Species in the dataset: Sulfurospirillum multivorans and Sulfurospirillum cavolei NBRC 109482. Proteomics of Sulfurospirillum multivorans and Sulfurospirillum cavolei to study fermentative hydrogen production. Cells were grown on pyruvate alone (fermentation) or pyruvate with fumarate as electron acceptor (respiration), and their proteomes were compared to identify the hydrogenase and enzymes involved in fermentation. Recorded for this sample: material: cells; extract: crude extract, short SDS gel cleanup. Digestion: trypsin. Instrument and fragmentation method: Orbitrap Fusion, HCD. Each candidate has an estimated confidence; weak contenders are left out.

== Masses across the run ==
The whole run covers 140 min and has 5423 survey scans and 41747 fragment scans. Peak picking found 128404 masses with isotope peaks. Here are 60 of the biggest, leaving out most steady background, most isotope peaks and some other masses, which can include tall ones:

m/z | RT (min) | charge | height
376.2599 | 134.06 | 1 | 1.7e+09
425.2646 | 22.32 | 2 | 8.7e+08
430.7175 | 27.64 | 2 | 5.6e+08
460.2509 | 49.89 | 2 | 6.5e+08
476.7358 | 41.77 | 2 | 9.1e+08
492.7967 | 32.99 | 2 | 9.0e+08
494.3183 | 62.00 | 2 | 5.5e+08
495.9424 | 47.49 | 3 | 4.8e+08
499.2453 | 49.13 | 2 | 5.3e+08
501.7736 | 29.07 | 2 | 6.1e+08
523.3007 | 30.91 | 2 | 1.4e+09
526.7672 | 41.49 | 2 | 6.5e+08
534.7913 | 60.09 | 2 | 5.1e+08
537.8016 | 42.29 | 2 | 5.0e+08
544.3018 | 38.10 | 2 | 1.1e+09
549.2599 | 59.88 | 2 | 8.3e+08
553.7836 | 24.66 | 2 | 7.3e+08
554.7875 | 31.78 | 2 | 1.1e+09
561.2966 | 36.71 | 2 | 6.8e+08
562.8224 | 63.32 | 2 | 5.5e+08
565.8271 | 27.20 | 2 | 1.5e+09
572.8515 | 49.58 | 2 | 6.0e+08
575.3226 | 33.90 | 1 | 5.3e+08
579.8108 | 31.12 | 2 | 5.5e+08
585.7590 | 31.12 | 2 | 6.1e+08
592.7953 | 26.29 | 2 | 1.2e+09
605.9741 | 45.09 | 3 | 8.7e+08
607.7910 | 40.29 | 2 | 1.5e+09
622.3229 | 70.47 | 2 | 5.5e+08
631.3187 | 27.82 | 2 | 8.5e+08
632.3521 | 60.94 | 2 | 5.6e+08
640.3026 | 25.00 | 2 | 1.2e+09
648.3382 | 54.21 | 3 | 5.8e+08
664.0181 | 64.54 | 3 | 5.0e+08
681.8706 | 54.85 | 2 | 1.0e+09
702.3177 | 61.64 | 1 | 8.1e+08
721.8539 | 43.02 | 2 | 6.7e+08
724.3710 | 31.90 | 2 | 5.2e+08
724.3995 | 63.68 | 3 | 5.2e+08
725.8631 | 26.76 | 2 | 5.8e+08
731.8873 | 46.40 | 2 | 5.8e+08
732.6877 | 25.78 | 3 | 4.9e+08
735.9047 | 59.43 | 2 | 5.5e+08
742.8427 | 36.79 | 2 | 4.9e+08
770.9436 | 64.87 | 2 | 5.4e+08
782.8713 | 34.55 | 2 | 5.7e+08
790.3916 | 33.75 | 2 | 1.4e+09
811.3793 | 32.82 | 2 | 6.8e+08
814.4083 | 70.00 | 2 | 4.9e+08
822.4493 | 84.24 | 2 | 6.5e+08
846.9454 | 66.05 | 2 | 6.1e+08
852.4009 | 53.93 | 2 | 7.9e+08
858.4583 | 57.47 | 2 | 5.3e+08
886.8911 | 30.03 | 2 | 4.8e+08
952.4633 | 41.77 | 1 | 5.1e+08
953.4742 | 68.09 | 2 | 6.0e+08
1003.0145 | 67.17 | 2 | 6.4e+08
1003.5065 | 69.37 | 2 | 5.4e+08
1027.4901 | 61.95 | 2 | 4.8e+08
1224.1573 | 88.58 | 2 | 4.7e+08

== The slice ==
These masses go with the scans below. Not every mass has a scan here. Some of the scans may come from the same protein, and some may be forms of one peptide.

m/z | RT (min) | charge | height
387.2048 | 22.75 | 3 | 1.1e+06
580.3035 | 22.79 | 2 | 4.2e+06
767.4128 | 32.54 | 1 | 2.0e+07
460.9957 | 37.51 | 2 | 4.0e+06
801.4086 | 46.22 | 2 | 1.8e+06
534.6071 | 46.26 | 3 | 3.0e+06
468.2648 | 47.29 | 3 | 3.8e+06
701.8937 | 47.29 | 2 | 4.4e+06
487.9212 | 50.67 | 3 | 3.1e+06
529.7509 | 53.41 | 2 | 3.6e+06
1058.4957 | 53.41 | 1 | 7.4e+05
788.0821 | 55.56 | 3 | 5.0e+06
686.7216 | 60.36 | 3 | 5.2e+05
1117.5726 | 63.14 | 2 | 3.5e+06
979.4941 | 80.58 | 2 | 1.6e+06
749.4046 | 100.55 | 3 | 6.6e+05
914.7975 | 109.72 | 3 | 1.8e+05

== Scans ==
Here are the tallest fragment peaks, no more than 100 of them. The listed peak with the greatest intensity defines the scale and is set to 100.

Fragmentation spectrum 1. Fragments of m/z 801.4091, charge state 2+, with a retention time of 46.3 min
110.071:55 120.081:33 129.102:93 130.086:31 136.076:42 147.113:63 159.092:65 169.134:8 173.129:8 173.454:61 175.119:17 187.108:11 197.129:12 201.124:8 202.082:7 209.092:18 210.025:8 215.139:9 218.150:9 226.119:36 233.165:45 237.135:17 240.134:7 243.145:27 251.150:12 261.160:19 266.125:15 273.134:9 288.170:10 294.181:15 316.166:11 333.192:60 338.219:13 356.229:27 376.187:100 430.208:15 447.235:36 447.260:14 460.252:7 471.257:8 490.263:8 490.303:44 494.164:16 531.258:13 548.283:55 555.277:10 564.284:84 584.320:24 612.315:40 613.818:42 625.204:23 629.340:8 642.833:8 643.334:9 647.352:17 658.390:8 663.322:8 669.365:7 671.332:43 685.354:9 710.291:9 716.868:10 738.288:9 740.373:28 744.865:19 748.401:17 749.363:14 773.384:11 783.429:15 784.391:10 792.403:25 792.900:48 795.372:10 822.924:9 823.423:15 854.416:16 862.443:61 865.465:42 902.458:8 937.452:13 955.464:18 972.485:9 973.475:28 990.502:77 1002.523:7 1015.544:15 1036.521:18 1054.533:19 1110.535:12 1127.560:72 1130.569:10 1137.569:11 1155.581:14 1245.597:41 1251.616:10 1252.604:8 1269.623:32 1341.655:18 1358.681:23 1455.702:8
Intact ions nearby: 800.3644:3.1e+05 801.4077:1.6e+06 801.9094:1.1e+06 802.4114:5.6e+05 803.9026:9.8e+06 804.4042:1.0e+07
Peaks accounted for:
| m/z | ion |
|---|---|
| 110.071 | imm H |
| 120.081 | imm F |
| 129.102 | y1-H2O |
| 130.086 | y1-NH3 |
| 147.113 | y1 |
| 159.092 | imm W |
| 173.129 | TV-CO internal |
| 201.124 | TV internal |
| 233.165 | a2 |
| 237.135 | VH internal |
| 261.160 | b2 |
| 266.125 | HQ internal |
| 316.166 | y2-NH3 |
| 333.192 | y2 |
| 376.187 | b3 |
| 430.208 | y3-NH3 |
| 447.235 | y3 |
| 531.258 | y4-NH3 |
| 548.283 | y4 |
| 555.277 | y9-H2O++ |
| 564.284 | y9++ |
| 584.320 | a5 |
| 612.315 | b5 |
| 613.818 | y10++ |
| 629.340 | y5-H2O |
| 647.352 | y5 |
| 671.332 | y11++ |
| 740.373 | b6 |
| 744.865 | y12++ |
| 748.401 | y6 |
| 792.403 | parent-H2O++ |
| 792.900 | parent-NH3++ |
| 854.416 | b7 |
| 862.443 | y7 |
| 937.452 | b8-H2O |
| 955.464 | b8 |
| 972.485 | y8-H2O |
| 973.475 | y8-NH3 |
| 990.502 | y8 |
| 1036.521 | b9-H2O |
| 1054.533 | b9 |
| 1110.535 | y9-NH3 |
| 1127.560 | y9 |
| 1137.569 | b10-H2O |
| 1155.581 | b10 |
| 1251.616 | b11-H2O |
| 1252.604 | b11-NH3 |
| 1269.623 | b11 |
| 1341.655 | y11 |
| 1455.702 | b12 |
Matches: {"LFDVHQNTVTNWK": "firm, 99%"}
Protein: Uncharacterized protein (SMUL_0411, A0AA86ALB6)

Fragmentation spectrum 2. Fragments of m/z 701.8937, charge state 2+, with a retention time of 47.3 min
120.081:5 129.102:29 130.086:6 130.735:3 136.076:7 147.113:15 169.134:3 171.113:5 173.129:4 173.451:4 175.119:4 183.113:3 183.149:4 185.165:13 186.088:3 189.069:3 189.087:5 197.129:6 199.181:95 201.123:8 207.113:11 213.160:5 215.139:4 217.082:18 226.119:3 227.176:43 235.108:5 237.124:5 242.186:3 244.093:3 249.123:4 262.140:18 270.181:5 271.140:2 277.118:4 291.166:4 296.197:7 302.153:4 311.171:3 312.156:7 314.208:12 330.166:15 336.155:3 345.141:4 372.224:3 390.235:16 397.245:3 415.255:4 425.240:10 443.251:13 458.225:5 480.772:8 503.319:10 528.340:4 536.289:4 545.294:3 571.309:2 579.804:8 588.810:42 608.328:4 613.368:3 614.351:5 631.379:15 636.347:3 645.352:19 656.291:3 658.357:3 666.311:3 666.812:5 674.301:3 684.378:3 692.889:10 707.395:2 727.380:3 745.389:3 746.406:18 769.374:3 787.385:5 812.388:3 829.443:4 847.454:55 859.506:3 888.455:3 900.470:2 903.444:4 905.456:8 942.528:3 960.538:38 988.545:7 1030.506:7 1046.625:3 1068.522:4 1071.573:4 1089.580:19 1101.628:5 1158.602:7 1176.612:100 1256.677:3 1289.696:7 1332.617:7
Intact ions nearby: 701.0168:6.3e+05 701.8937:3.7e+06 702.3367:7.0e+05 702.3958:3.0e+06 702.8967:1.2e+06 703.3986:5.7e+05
Peaks accounted for:
| m/z | ion |
|---|---|
| 129.102 | y1-H2O |
| 130.086 | y1-NH3 |
| 147.113 | y1 |
| 173.129 | LS-CO internal |
| 183.113 | LS-H2O internal |
| 189.087 | SE-CO internal |
| 197.129 | LT-H2O internal |
| 199.181 | a2 |
| 201.123 | LS internal |
| 215.139 | LT internal |
| 217.082 | SE internal |
| 227.176 | b2 |
| 242.186 | LK internal |
| 244.093 | DQ internal |
| 262.140 | y2 |
| 296.197 | b3-H2O |
| 312.156 | LSE-H2O internal |
| 314.208 | b3 |
| 330.166 | LSE internal |
| 345.141 | TDQ internal |
| 372.224 | y3-H2O |
| 390.235 | y3 |
| 415.255 | a4 |
| 425.240 | b4-H2O |
| 443.251 | b4 |
| 458.225 | LTDQ internal |
| 480.772 | y8++ |
| 503.319 | y4 |
| 536.289 | y9-H2O++ |
| 545.294 | y9++ |
| 579.804 | y10-H2O++ |
| 588.810 | y10++ |
| 613.368 | y5-H2O |
| 614.351 | y5-NH3 |
| 631.379 | y5 |
| 636.347 | y11-H2O++ |
| 645.352 | y11++ |
| 692.889 | parent-H2O++ |
| 746.406 | y6 |
| 829.443 | y7-H2O |
| 847.454 | y7 |
| 900.470 | b8 |
| 942.528 | y8-H2O |
| 960.538 | y8 |
| 1071.573 | y9-H2O |
| 1089.580 | y9 |
| 1158.602 | y10-H2O |
| 1176.612 | y10 |
| 1256.677 | b11 |
| 1289.696 | y11 |
Matches: {"LLSELTDQLKDK": "firm, 99%"}
Protein: Chaperone protein ClpB (clpA, A0AA86DYQ5)

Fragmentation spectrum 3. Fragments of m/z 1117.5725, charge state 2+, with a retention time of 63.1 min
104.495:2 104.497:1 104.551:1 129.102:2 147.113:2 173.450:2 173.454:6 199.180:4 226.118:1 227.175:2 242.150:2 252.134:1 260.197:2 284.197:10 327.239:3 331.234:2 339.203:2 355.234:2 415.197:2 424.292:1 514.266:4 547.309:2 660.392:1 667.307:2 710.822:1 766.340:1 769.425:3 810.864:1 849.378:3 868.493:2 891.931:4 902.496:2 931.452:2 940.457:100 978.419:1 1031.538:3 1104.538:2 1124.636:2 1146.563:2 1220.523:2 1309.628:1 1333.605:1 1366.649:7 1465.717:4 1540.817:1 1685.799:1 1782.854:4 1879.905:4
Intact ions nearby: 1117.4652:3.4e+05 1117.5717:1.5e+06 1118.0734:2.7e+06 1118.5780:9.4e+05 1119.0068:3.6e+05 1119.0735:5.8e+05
Peaks accounted for:
| m/z | ion |
|---|---|
| 129.102 | y1-H2O |
| 147.113 | y1 |
| 199.180 | a2 |
| 226.118 | GAP internal |
| 227.175 | b2 |
| 242.150 | QL internal |
| 252.134 | PPG internal |
| 260.197 | y2 |
| 284.197 | b3 |
| 327.239 | a4 |
| 331.234 | y3 |
| 339.203 | IGAP internal |
| 355.234 | b4 |
| 415.197 | PPGY internal |
| 514.266 | PPGYV internal |
| 547.309 | y5 |
| 660.392 | y6 |
| 769.425 | b8 |
| 868.493 | b9 |
| 891.931 | y17++ |
| 902.496 | y9 |
| 931.452 | y18-H2O++ |
| 940.457 | y18++ |
| 1031.538 | y10 |
| 1146.563 | y11 |
| 1309.628 | y12 |
| 1366.649 | y13 |
| 1465.717 | y14 |
| 1685.799 | y16 |
| 1782.854 | y17 |
| 1879.905 | y18 |
Matches: {"LIGAPPGYVGYDEGGQLSEAIK": "firm, 99%"}
Protein: Chaperone protein ClpB (clpA, A0AA86DYQ5)

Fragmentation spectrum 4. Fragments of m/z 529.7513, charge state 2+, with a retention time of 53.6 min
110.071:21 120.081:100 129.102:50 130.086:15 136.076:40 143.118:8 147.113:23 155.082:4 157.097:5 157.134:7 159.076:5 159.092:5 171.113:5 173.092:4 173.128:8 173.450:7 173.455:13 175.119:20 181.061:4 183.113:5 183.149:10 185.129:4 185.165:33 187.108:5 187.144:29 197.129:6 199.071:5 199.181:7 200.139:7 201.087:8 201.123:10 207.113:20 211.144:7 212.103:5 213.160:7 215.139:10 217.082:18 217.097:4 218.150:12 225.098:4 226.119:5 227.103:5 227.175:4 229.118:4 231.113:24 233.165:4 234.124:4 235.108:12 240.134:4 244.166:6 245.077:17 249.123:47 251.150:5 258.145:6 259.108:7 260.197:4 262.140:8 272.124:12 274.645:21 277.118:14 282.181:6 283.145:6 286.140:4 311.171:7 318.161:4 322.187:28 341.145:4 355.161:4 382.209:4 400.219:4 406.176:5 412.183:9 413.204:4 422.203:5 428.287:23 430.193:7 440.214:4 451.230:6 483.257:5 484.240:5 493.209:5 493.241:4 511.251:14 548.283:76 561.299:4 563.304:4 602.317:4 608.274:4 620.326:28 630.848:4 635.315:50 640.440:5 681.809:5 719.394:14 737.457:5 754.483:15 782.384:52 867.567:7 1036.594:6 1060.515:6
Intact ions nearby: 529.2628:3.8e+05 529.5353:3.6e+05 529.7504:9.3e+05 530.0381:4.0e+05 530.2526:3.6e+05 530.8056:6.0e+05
Peaks accounted for:
| m/z | ion |
|---|---|
| 120.081 | imm F |
| 175.119 | y1 |
| 249.123 | a2 |
| 259.108 | b2-H2O |
| 274.645 | y4++ |
| 277.118 | b2 |
| 318.161 | y5++ |
| 322.187 | y2 |
| 406.176 | b3-H2O |
| 451.230 | y3 |
| 493.209 | b4-H2O |
| 548.283 | y4 |
| 608.274 | b5 |
| 635.315 | y5 |
| 782.384 | y6 |
Matches: {"EFFSPEFR": "firm, 99%"}
Protein: Chaperone protein ClpB (clpA, A0AA86DYQ5)

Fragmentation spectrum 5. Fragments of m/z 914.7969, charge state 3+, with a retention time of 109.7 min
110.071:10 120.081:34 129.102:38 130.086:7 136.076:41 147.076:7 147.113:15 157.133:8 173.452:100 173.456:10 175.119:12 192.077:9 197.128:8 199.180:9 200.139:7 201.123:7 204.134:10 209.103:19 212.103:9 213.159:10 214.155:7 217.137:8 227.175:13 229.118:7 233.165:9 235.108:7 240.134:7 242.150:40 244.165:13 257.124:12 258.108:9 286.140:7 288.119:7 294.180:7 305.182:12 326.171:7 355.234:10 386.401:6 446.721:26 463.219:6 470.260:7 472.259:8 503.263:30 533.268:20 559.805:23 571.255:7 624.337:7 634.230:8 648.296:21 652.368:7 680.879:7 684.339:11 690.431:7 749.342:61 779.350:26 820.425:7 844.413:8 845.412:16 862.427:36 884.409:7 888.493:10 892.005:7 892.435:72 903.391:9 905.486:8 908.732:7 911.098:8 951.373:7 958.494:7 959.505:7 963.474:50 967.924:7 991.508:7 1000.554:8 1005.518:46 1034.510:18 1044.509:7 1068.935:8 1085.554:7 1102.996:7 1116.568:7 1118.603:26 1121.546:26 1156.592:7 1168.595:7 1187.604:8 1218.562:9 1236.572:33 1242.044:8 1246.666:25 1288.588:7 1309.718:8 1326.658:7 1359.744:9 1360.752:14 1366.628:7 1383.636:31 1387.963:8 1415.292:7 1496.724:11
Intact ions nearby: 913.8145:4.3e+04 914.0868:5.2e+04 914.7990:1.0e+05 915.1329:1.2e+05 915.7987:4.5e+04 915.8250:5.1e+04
Peaks accounted for:
| m/z | ion |
|---|---|
| 110.071 | imm H |
| 120.081 | imm F |
| 129.102 | y1-H2O |
| 130.086 | y1-NH3 |
| 147.113 | y1 |
| 199.180 | IL-CO internal |
| 209.103 | b2 |
| 214.155 | LQ-CO internal |
| 227.175 | IL internal |
| 242.150 | LQ internal |
| 305.182 | y3 |
| 355.234 | LLQ internal |
| 446.721 | b8++ |
| 463.219 | IFDS internal |
| 472.259 | MLNI internal |
| 503.263 | b9++ |
| 533.268 | y5 |
| 559.805 | b10++ |
| 571.255 | PDMLN internal |
| 648.296 | y6 |
| 684.339 | PDMLNI internal |
| 749.342 | y7 |
| 779.350 | b7 |
| 844.413 | y8-H2O |
| 862.427 | y8 |
| 892.435 | b8 |
| 963.474 | y9 |
| 1005.518 | b9 |
| 1034.510 | y10 |
| 1118.603 | b10 |
| 1121.546 | y11 |
| 1218.562 | y12-H2O |
| 1236.572 | y12 |
| 1246.666 | b11 |
| 1359.744 | b12 |
| 1360.752 | b12 13C |
| 1383.636 | y13 |
| 1496.724 | y14 |
Matches: {"AHPDMLNILLQIFDSATLTDNNGTK": "firm, 99%"}
Protein: Chaperone protein ClpB (clpA, A0AA86DYQ5)

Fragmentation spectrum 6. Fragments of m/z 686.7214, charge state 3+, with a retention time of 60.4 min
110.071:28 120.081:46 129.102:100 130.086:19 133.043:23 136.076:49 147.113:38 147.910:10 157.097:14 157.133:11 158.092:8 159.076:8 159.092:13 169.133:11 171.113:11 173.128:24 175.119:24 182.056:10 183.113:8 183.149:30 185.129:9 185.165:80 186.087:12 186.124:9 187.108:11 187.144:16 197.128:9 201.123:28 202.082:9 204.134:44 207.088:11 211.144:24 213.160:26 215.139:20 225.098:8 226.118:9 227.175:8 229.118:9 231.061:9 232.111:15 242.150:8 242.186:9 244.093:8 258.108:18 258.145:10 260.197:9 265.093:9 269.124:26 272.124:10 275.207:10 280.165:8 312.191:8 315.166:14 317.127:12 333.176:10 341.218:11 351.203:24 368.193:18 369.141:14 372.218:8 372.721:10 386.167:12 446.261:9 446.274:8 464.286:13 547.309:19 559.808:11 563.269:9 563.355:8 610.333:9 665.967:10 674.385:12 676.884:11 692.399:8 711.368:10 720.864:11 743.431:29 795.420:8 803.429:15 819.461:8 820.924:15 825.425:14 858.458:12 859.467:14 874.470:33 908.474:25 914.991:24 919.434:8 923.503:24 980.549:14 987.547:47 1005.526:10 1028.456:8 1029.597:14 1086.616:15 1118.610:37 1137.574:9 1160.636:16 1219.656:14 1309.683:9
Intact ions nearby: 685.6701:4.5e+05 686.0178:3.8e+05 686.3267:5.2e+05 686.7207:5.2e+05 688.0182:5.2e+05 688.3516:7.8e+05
Peaks accounted for:
| m/z | ion |
|---|---|
| 120.081 | imm F |
| 129.102 | y1-H2O |
| 130.086 | y1-NH3 |
| 147.113 | y1 |
| 185.165 | a2 |
| 186.124 | y2-H2O |
| 187.108 | y2-NH3 |
| 204.134 | y2 |
| 213.160 | b2 |
| 312.191 | TPL internal |
| 341.218 | b3 |
| 351.203 | y3 |
| 386.167 | QEQ internal |
| 446.274 | y4-H2O |
| 464.286 | y4 |
| 559.808 | y10++ |
| 563.355 | y5 |
| 610.333 | y11++ |
| 674.385 | y12++ |
| 692.399 | y6 |
| 803.429 | y7-H2O |
| 859.467 | y15++ |
| 908.474 | y8 |
| 914.991 | y16-NH3++ |
| 923.503 | y16++ |
| 1118.610 | y10 |
| 1219.656 | y11 |
Matches: {"VIQEQIKTPLSEEVLFGK": "firm, 99%"}
Protein: Chaperone protein ClpB (clpA, A0AA86DYQ5)

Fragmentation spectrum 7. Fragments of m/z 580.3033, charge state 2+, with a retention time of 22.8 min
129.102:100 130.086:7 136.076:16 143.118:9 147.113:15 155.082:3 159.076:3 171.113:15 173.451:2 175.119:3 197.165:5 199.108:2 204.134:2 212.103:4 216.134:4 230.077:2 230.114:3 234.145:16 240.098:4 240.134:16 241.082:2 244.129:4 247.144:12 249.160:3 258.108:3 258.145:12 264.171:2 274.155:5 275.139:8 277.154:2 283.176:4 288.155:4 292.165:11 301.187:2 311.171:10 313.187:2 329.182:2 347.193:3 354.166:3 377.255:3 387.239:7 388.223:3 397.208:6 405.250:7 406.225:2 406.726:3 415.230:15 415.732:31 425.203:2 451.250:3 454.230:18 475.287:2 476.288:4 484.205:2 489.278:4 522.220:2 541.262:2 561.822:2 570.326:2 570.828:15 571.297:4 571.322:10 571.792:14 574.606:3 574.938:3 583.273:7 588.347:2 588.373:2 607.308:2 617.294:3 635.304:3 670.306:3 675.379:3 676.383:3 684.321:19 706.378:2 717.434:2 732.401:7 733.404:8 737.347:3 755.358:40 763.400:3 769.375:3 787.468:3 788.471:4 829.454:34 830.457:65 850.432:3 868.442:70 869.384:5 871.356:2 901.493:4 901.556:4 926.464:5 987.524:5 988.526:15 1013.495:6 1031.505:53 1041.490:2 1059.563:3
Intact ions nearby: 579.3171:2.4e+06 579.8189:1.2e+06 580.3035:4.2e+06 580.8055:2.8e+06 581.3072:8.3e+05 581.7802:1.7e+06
Peaks accounted for:
| m/z | ion |
|---|---|
| 129.102 | y1-H2O |
| 130.086 | y1-NH3 |
| 136.076 | imm Y |
| 147.113 | y1 |
| 216.134 | y2-H2O |
| 234.145 | y2 |
| 249.160 | YL-CO internal |
| 264.171 | a2 |
| 274.155 | b2-H2O |
| 275.139 | b2-NH3 |
| 277.154 | YL internal |
| 292.165 | b2 |
| 377.255 | a3 |
| 387.239 | b3-H2O |
| 388.223 | b3-NH3 |
| 397.208 | y3 |
| 405.250 | b3 |
| 454.230 | y4 |
| 476.288 | b4 |
| 571.297 | parent-H2O++ |
| 571.792 | parent-NH3++ |
| 583.273 | y5 |
| 684.321 | y6 |
| 706.378 | b6 |
| 737.347 | y7-H2O |
| 755.358 | y7 |
| 763.400 | b7 |
| 850.432 | y8-H2O |
| 868.442 | y8 |
| 926.464 | b8 |
| 1013.495 | b9 |
| 1031.505 | y9 |
Matches: {"KYLATEGYSK": "firm, 99%"}
Protein: Chaperone protein ClpB (clpA, A0AA86DYQ5)
Likely also present: VASAPGSVSQVR/2 at m/z 579.32, with b2 171.113, y1 175.119, b3 258.145, b4 329.182, y4 489.278, y5 588.347, y6 675.379, y7 732.401, y8 829.454, y10 987.524

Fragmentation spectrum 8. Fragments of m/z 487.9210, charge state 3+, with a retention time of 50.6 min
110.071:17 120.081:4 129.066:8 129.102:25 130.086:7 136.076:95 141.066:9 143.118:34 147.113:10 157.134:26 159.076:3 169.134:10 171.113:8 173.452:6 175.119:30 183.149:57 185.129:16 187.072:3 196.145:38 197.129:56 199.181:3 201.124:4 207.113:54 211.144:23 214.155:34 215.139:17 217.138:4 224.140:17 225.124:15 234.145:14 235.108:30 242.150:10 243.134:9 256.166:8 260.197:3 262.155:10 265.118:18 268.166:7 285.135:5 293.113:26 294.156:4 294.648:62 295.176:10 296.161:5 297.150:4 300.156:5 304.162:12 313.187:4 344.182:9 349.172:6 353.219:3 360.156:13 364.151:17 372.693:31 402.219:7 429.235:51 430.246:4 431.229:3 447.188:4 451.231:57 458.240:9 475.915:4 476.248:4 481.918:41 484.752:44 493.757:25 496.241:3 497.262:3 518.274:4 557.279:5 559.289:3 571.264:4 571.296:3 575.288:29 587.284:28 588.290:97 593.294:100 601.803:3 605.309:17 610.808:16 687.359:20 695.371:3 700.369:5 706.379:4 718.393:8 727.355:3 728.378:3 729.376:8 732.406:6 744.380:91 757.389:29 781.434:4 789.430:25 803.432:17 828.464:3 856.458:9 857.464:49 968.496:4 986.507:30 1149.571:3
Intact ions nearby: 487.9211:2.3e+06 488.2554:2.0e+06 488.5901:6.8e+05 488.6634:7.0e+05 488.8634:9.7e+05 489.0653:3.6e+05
Peaks accounted for:
| m/z | ion |
|---|---|
| 110.071 | imm H |
| 120.081 | imm F |
| 136.076 | imm Y |
| 143.118 | LG-CO internal |
| 171.113 | LG internal |
| 175.119 | y1 |
| 207.113 | AY-CO internal |
| 214.155 | a2 |
| 215.139 | EL-CO internal |
| 224.140 | b2-H2O |
| 225.124 | b2-NH3 |
| 235.108 | AY internal |
| 242.150 | b2 |
| 243.134 | EL internal |
| 265.118 | YE-CO internal |
| 285.135 | HF internal |
| 293.113 | YE internal |
| 294.156 | GVH internal |
| 294.648 | y4++ |
| 295.176 | b3-H2O |
| 296.161 | b3-NH3 |
| 300.156 | ELG internal |
| 304.162 | y2 |
| 313.187 | b3 |
| 344.182 | y5++ |
| 364.151 | AYE internal |
| 372.693 | y6++ |
| 429.235 | y7++ |
| 451.231 | y3 |
| 458.240 | b4-H2O |
| 476.248 | b4 |
| 481.918 | parent-H2O+++ |
| 484.752 | y8-H2O++ |
| 493.757 | y8++ |
| 497.262 | b9-H2O++ |
| 571.264 | y4-NH3 |
| 575.288 | y9++ |
| 587.284 | b5-H2O |
| 588.290 | y4 |
| 601.803 | y10-H2O++ |
| 610.808 | y10++ |
| 687.359 | y5 |
| 700.369 | b6-H2O |
| 727.355 | y6-NH3 |
| 744.380 | y6 |
| 757.389 | b7-H2O |
| 856.458 | b8-H2O |
| 857.464 | y7 |
| 968.496 | y8-H2O |
| 986.507 | y8 |
| 1149.571 | y9 |
Matches: {"QLAYELGVHFER": "firm, 99%"}
Protein: Chaperone protein ClpB (clpA, A0AA86DYQ5)
Likely also present: AIALGMLER/2 at m/z 487.28, with b2 185.129, b3 256.166, y5 605.309, y6 718.393, y7 789.430

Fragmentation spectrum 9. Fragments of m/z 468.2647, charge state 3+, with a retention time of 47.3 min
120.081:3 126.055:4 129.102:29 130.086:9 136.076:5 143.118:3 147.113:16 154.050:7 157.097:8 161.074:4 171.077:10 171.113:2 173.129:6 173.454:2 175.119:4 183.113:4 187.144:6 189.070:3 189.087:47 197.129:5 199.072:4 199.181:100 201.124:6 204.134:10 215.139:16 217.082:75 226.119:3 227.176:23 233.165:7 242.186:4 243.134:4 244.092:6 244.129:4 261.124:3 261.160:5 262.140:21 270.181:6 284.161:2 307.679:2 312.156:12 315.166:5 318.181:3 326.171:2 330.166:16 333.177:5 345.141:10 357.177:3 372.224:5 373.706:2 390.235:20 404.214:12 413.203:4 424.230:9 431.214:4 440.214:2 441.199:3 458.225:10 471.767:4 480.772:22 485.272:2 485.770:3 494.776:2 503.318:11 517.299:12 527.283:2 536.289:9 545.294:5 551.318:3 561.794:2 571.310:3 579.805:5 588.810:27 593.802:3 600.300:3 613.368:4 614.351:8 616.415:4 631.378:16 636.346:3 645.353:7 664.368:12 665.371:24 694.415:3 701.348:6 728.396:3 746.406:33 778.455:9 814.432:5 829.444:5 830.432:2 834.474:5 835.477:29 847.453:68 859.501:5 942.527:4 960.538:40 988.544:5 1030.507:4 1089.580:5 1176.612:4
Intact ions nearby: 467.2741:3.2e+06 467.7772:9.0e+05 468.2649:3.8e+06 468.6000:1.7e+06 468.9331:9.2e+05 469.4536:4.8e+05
Same neutral mass as scan 2, at another charge and at about the same time. Shared peaks include that scan's y7, y8, y8++, y9, y9++, y10, y10++ and y11++.
Peaks accounted for:
| m/z | ion |
|---|---|
| 129.102 | y1-H2O |
| 130.086 | y1-NH3 |
| 147.113 | y1 |
| 173.129 | LS-CO internal |
| 183.113 | LS-H2O internal |
| 187.144 | LT-CO internal |
| 189.087 | SE-CO internal |
| 197.129 | LT-H2O internal |
| 199.072 | SE-H2O internal |
| 199.181 | a2 |
| 201.124 | LS internal |
| 215.139 | LT internal |
| 217.082 | SE internal |
| 227.176 | b2 |
| 242.186 | LK internal |
| 243.134 | EL internal |
| 244.092 | DQ internal |
| 244.129 | y2-H2O |
| 262.140 | y2 |
| 307.679 | y5-NH3++ |
| 312.156 | LSE-H2O internal |
| 330.166 | LSE internal |
| 345.141 | TDQ internal |
| 357.177 | DQL internal |
| 372.224 | y3-H2O |
| 373.706 | y6++ |
| 390.235 | y3 |
| 424.230 | y7++ |
| 431.214 | SELT internal |
| 458.225 | LTDQ internal |
| 471.767 | y8-H2O++ |
| 480.772 | y8++ |
| 485.272 | DQLK internal |
| 503.318 | y4 |
| 536.289 | y9-H2O++ |
| 545.294 | y9++ |
| 579.805 | y10-H2O++ |
| 588.810 | y10++ |
| 613.368 | y5-H2O |
| 614.351 | y5-NH3 |
| 631.378 | y5 |
| 636.346 | y11-H2O++ |
| 645.353 | y11++ |
| 728.396 | y6-H2O |
| 746.406 | y6 |
| 829.444 | y7-H2O |
| 830.432 | y7-NH3 |
| 847.453 | y7 |
| 942.527 | y8-H2O |
| 960.538 | y8 |
| 1089.580 | y9 |
| 1176.612 | y10 |
Matches: {"LLSELTDQLKDK": "firm, 99%"}
Protein: Chaperone protein ClpB (clpA, A0AA86DYQ5)

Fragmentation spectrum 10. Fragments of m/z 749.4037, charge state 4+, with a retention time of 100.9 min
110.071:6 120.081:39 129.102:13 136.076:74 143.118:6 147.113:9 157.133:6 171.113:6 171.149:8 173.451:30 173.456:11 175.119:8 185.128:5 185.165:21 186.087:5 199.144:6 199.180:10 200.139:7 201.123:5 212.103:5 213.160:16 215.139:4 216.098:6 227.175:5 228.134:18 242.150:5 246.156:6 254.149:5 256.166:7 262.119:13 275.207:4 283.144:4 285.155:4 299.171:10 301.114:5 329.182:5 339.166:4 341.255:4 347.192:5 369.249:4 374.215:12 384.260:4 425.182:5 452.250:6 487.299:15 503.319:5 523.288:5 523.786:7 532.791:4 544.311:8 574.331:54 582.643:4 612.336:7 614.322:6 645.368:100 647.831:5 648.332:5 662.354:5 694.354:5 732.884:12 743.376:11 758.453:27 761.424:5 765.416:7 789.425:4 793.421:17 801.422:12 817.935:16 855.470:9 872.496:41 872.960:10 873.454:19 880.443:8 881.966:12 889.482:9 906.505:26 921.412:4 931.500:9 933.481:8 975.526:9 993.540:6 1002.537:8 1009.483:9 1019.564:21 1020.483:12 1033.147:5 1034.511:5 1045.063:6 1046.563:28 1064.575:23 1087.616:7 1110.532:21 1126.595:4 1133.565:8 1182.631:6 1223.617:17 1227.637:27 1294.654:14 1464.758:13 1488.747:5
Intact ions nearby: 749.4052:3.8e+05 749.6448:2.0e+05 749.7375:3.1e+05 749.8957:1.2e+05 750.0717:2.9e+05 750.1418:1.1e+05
Peaks accounted for: none made
Matches: no peptide assigned
A peptide near this m/z would explain some peaks: NTLIHDVISAYFNLASLQAR/3 at m/z 749.40, with y1 175.119, b2 216.098, y2 246.156, b3 329.182, y3 374.215, y4 487.299, y5 574.331, y6 645.368, b6 694.354, y7 758.453, b7 793.421, y8 872.496, b8 906.505, b9 993.540, y9 1019.564, b10 1064.575, y10 1182.631, b11 1227.637, b13 1488.747

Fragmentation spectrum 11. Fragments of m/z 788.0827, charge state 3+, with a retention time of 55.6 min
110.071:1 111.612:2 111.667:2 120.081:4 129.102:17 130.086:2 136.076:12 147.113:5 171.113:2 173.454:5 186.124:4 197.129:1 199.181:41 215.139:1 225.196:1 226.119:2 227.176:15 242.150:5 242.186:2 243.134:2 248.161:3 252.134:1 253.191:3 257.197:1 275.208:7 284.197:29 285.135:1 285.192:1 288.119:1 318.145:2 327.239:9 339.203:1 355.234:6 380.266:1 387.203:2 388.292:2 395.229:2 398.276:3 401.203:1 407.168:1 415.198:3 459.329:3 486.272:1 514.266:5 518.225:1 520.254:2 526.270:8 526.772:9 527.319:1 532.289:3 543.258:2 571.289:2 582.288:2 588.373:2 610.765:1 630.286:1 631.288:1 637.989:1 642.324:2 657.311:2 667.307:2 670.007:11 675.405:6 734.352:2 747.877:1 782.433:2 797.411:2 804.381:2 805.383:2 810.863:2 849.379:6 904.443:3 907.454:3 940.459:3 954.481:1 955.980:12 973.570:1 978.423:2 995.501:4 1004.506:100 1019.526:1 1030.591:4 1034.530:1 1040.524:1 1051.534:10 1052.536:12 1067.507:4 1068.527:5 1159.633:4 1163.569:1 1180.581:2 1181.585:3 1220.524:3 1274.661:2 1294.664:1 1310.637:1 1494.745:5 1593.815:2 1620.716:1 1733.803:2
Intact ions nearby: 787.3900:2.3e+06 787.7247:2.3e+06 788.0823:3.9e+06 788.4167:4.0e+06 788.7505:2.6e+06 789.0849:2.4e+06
Compared with scan 3, this peptide measures about 128.10 Da heavier. Shared peaks include that scan's b2, b3, b4 and y1. Moved by the same mass: that scan's y2 to 388.292 (y3 here), y3 to 459.329 (y4 here), y5 to 675.405 (y6 here), y9 to 1030.591 (y10 here), y10 to 1159.633 (y11 here).
Peaks accounted for:
| m/z | ion |
|---|---|
| 129.102 | y1-H2O |
| 130.086 | y1-NH3 |
| 136.076 | imm Y |
| 147.113 | y1 |
| 171.113 | IG internal |
| 199.181 | a2 |
| 226.119 | GAP internal |
| 227.176 | b2 |
| 242.150 | QL internal |
| 242.186 | IK internal |
| 252.134 | PPG internal |
| 257.197 | y2-H2O |
| 275.208 | y2 |
| 284.197 | b3 |
| 288.119 | SEA internal |
| 318.145 | PGY internal |
| 327.239 | a4 |
| 339.203 | IGAP internal |
| 355.234 | b4 |
| 388.292 | y3 |
| 401.203 | LSEA internal |
| 415.198 | PPGY internal |
| 459.329 | y4 |
| 514.266 | PPGYV internal |
| 571.289 | PPGYVG internal |
| 588.373 | y5 |
| 675.405 | y6 |
| 747.877 | y14++ |
| 797.411 | y15++ |
| 907.454 | y17++ |
| 955.980 | y18++ |
| 973.570 | y9 |
| 995.501 | y19-H2O++ |
| 1004.506 | y19++ |
| 1030.591 | y10 |
| 1068.527 | y21++ |
| 1159.633 | y11 |
| 1274.661 | y12 |
| 1494.745 | y14 |
| 1593.815 | y15 |
Matches: {"LIGAPPGYVGYDEGGQLSEAIKK": "firm, 99%"}
Protein: Chaperone protein ClpB (clpA, A0AA86DYQ5)

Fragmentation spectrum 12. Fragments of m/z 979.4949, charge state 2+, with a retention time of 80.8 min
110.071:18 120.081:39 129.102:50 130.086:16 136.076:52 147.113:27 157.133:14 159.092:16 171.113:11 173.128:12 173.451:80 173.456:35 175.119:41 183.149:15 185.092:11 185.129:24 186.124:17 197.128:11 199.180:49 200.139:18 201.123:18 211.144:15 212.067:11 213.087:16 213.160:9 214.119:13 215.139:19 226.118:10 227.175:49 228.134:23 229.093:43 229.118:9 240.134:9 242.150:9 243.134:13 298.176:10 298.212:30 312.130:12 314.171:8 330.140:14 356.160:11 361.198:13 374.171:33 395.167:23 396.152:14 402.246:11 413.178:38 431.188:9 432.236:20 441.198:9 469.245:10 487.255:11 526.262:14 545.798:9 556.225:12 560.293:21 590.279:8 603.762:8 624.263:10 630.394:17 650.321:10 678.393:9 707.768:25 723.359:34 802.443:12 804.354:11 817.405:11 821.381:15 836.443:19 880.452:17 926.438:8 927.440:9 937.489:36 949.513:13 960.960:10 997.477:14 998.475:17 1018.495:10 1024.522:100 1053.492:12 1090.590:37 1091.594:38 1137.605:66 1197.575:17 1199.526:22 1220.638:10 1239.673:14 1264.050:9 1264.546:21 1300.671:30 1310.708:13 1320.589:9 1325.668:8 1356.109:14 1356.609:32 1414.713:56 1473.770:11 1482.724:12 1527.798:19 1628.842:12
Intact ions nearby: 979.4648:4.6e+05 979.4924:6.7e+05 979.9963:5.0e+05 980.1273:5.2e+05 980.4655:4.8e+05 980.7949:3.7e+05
Peaks accounted for:
| m/z | ion |
|---|---|
| 136.076 | imm Y |
| 159.092 | imm W |
| 175.119 | y1 |
| 212.067 | b2-NH3 |
| 229.093 | b2 |
| 312.130 | b3-H2O |
| 330.140 | b3 |
| 361.198 | y2 |
| 413.178 | b4-H2O |
| 431.188 | b4 |
| 432.236 | y3 |
| 526.262 | b5-H2O |
| 560.293 | y4 |
| 723.359 | y5 |
| 804.354 | b7-NH3 |
| 821.381 | b7 |
| 836.443 | y6 |
| 937.489 | y7 |
| 1024.522 | y8 |
| 1137.605 | y9 |
| 1300.671 | y10 |
| 1414.713 | y11 |
| 1527.798 | y12 |
| 1628.842 | y13 |
Matches: {"NNTTLNYISTLYQAWR": "firm, 99%"}
Protein: Uncharacterized protein (SMUL_0411, A0AA86ALB6)
Likely also present: HAIFVDENAPDLDDYEPLSDYILNR/3 at m/z 978.80, with y3 402.246, y5 678.393, y7 880.452, b8 926.438, b9 997.477, y9 1090.590

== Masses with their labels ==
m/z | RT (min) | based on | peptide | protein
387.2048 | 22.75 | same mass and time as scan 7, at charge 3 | KYLATEGYSK | clpA
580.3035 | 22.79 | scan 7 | KYLATEGYSK | clpA
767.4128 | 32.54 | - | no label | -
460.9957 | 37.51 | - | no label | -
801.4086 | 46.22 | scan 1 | LFDVHQNTVTNWK | Uncharacterized protein (A0AA86ALB6)
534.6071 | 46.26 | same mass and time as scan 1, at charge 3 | LFDVHQNTVTNWK | Uncharacterized protein (A0AA86ALB6)
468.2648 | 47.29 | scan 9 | LLSELTDQLKDK | clpA
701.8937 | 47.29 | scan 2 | LLSELTDQLKDK | clpA
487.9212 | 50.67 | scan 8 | QLAYELGVHFER | clpA
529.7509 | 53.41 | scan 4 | EFFSPEFR | clpA
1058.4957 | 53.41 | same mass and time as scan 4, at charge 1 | EFFSPEFR | clpA
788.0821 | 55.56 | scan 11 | LIGAPPGYVGYDEGGQLSEAIKK | clpA
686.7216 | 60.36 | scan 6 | VIQEQIKTPLSEEVLFGK | clpA
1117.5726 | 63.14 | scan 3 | LIGAPPGYVGYDEGGQLSEAIK | clpA
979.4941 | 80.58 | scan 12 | NNTTLNYISTLYQAWR | Uncharacterized protein (A0AA86ALB6)
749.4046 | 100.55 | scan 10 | no label | -
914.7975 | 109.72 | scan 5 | AHPDMLNILLQIFDSATLTDNNGTK | clpA

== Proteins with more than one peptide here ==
- Scans 1 and 12: 2 peptides of Uncharacterized protein (SMUL_0411, A0AA86ALB6). These scans cover residues 8-20 and 147-162 of its 214 residues.
- Scans 2, 3, 4, 5, 6, 7, 8, 9 and 11: 8 peptides of Chaperone protein ClpB (clpA, A0AA86DYQ5). These scans cover residues 494-505, 520-542, 556-580, 618-625, 649-660, 672-681 and 691-708 of its 732 residues.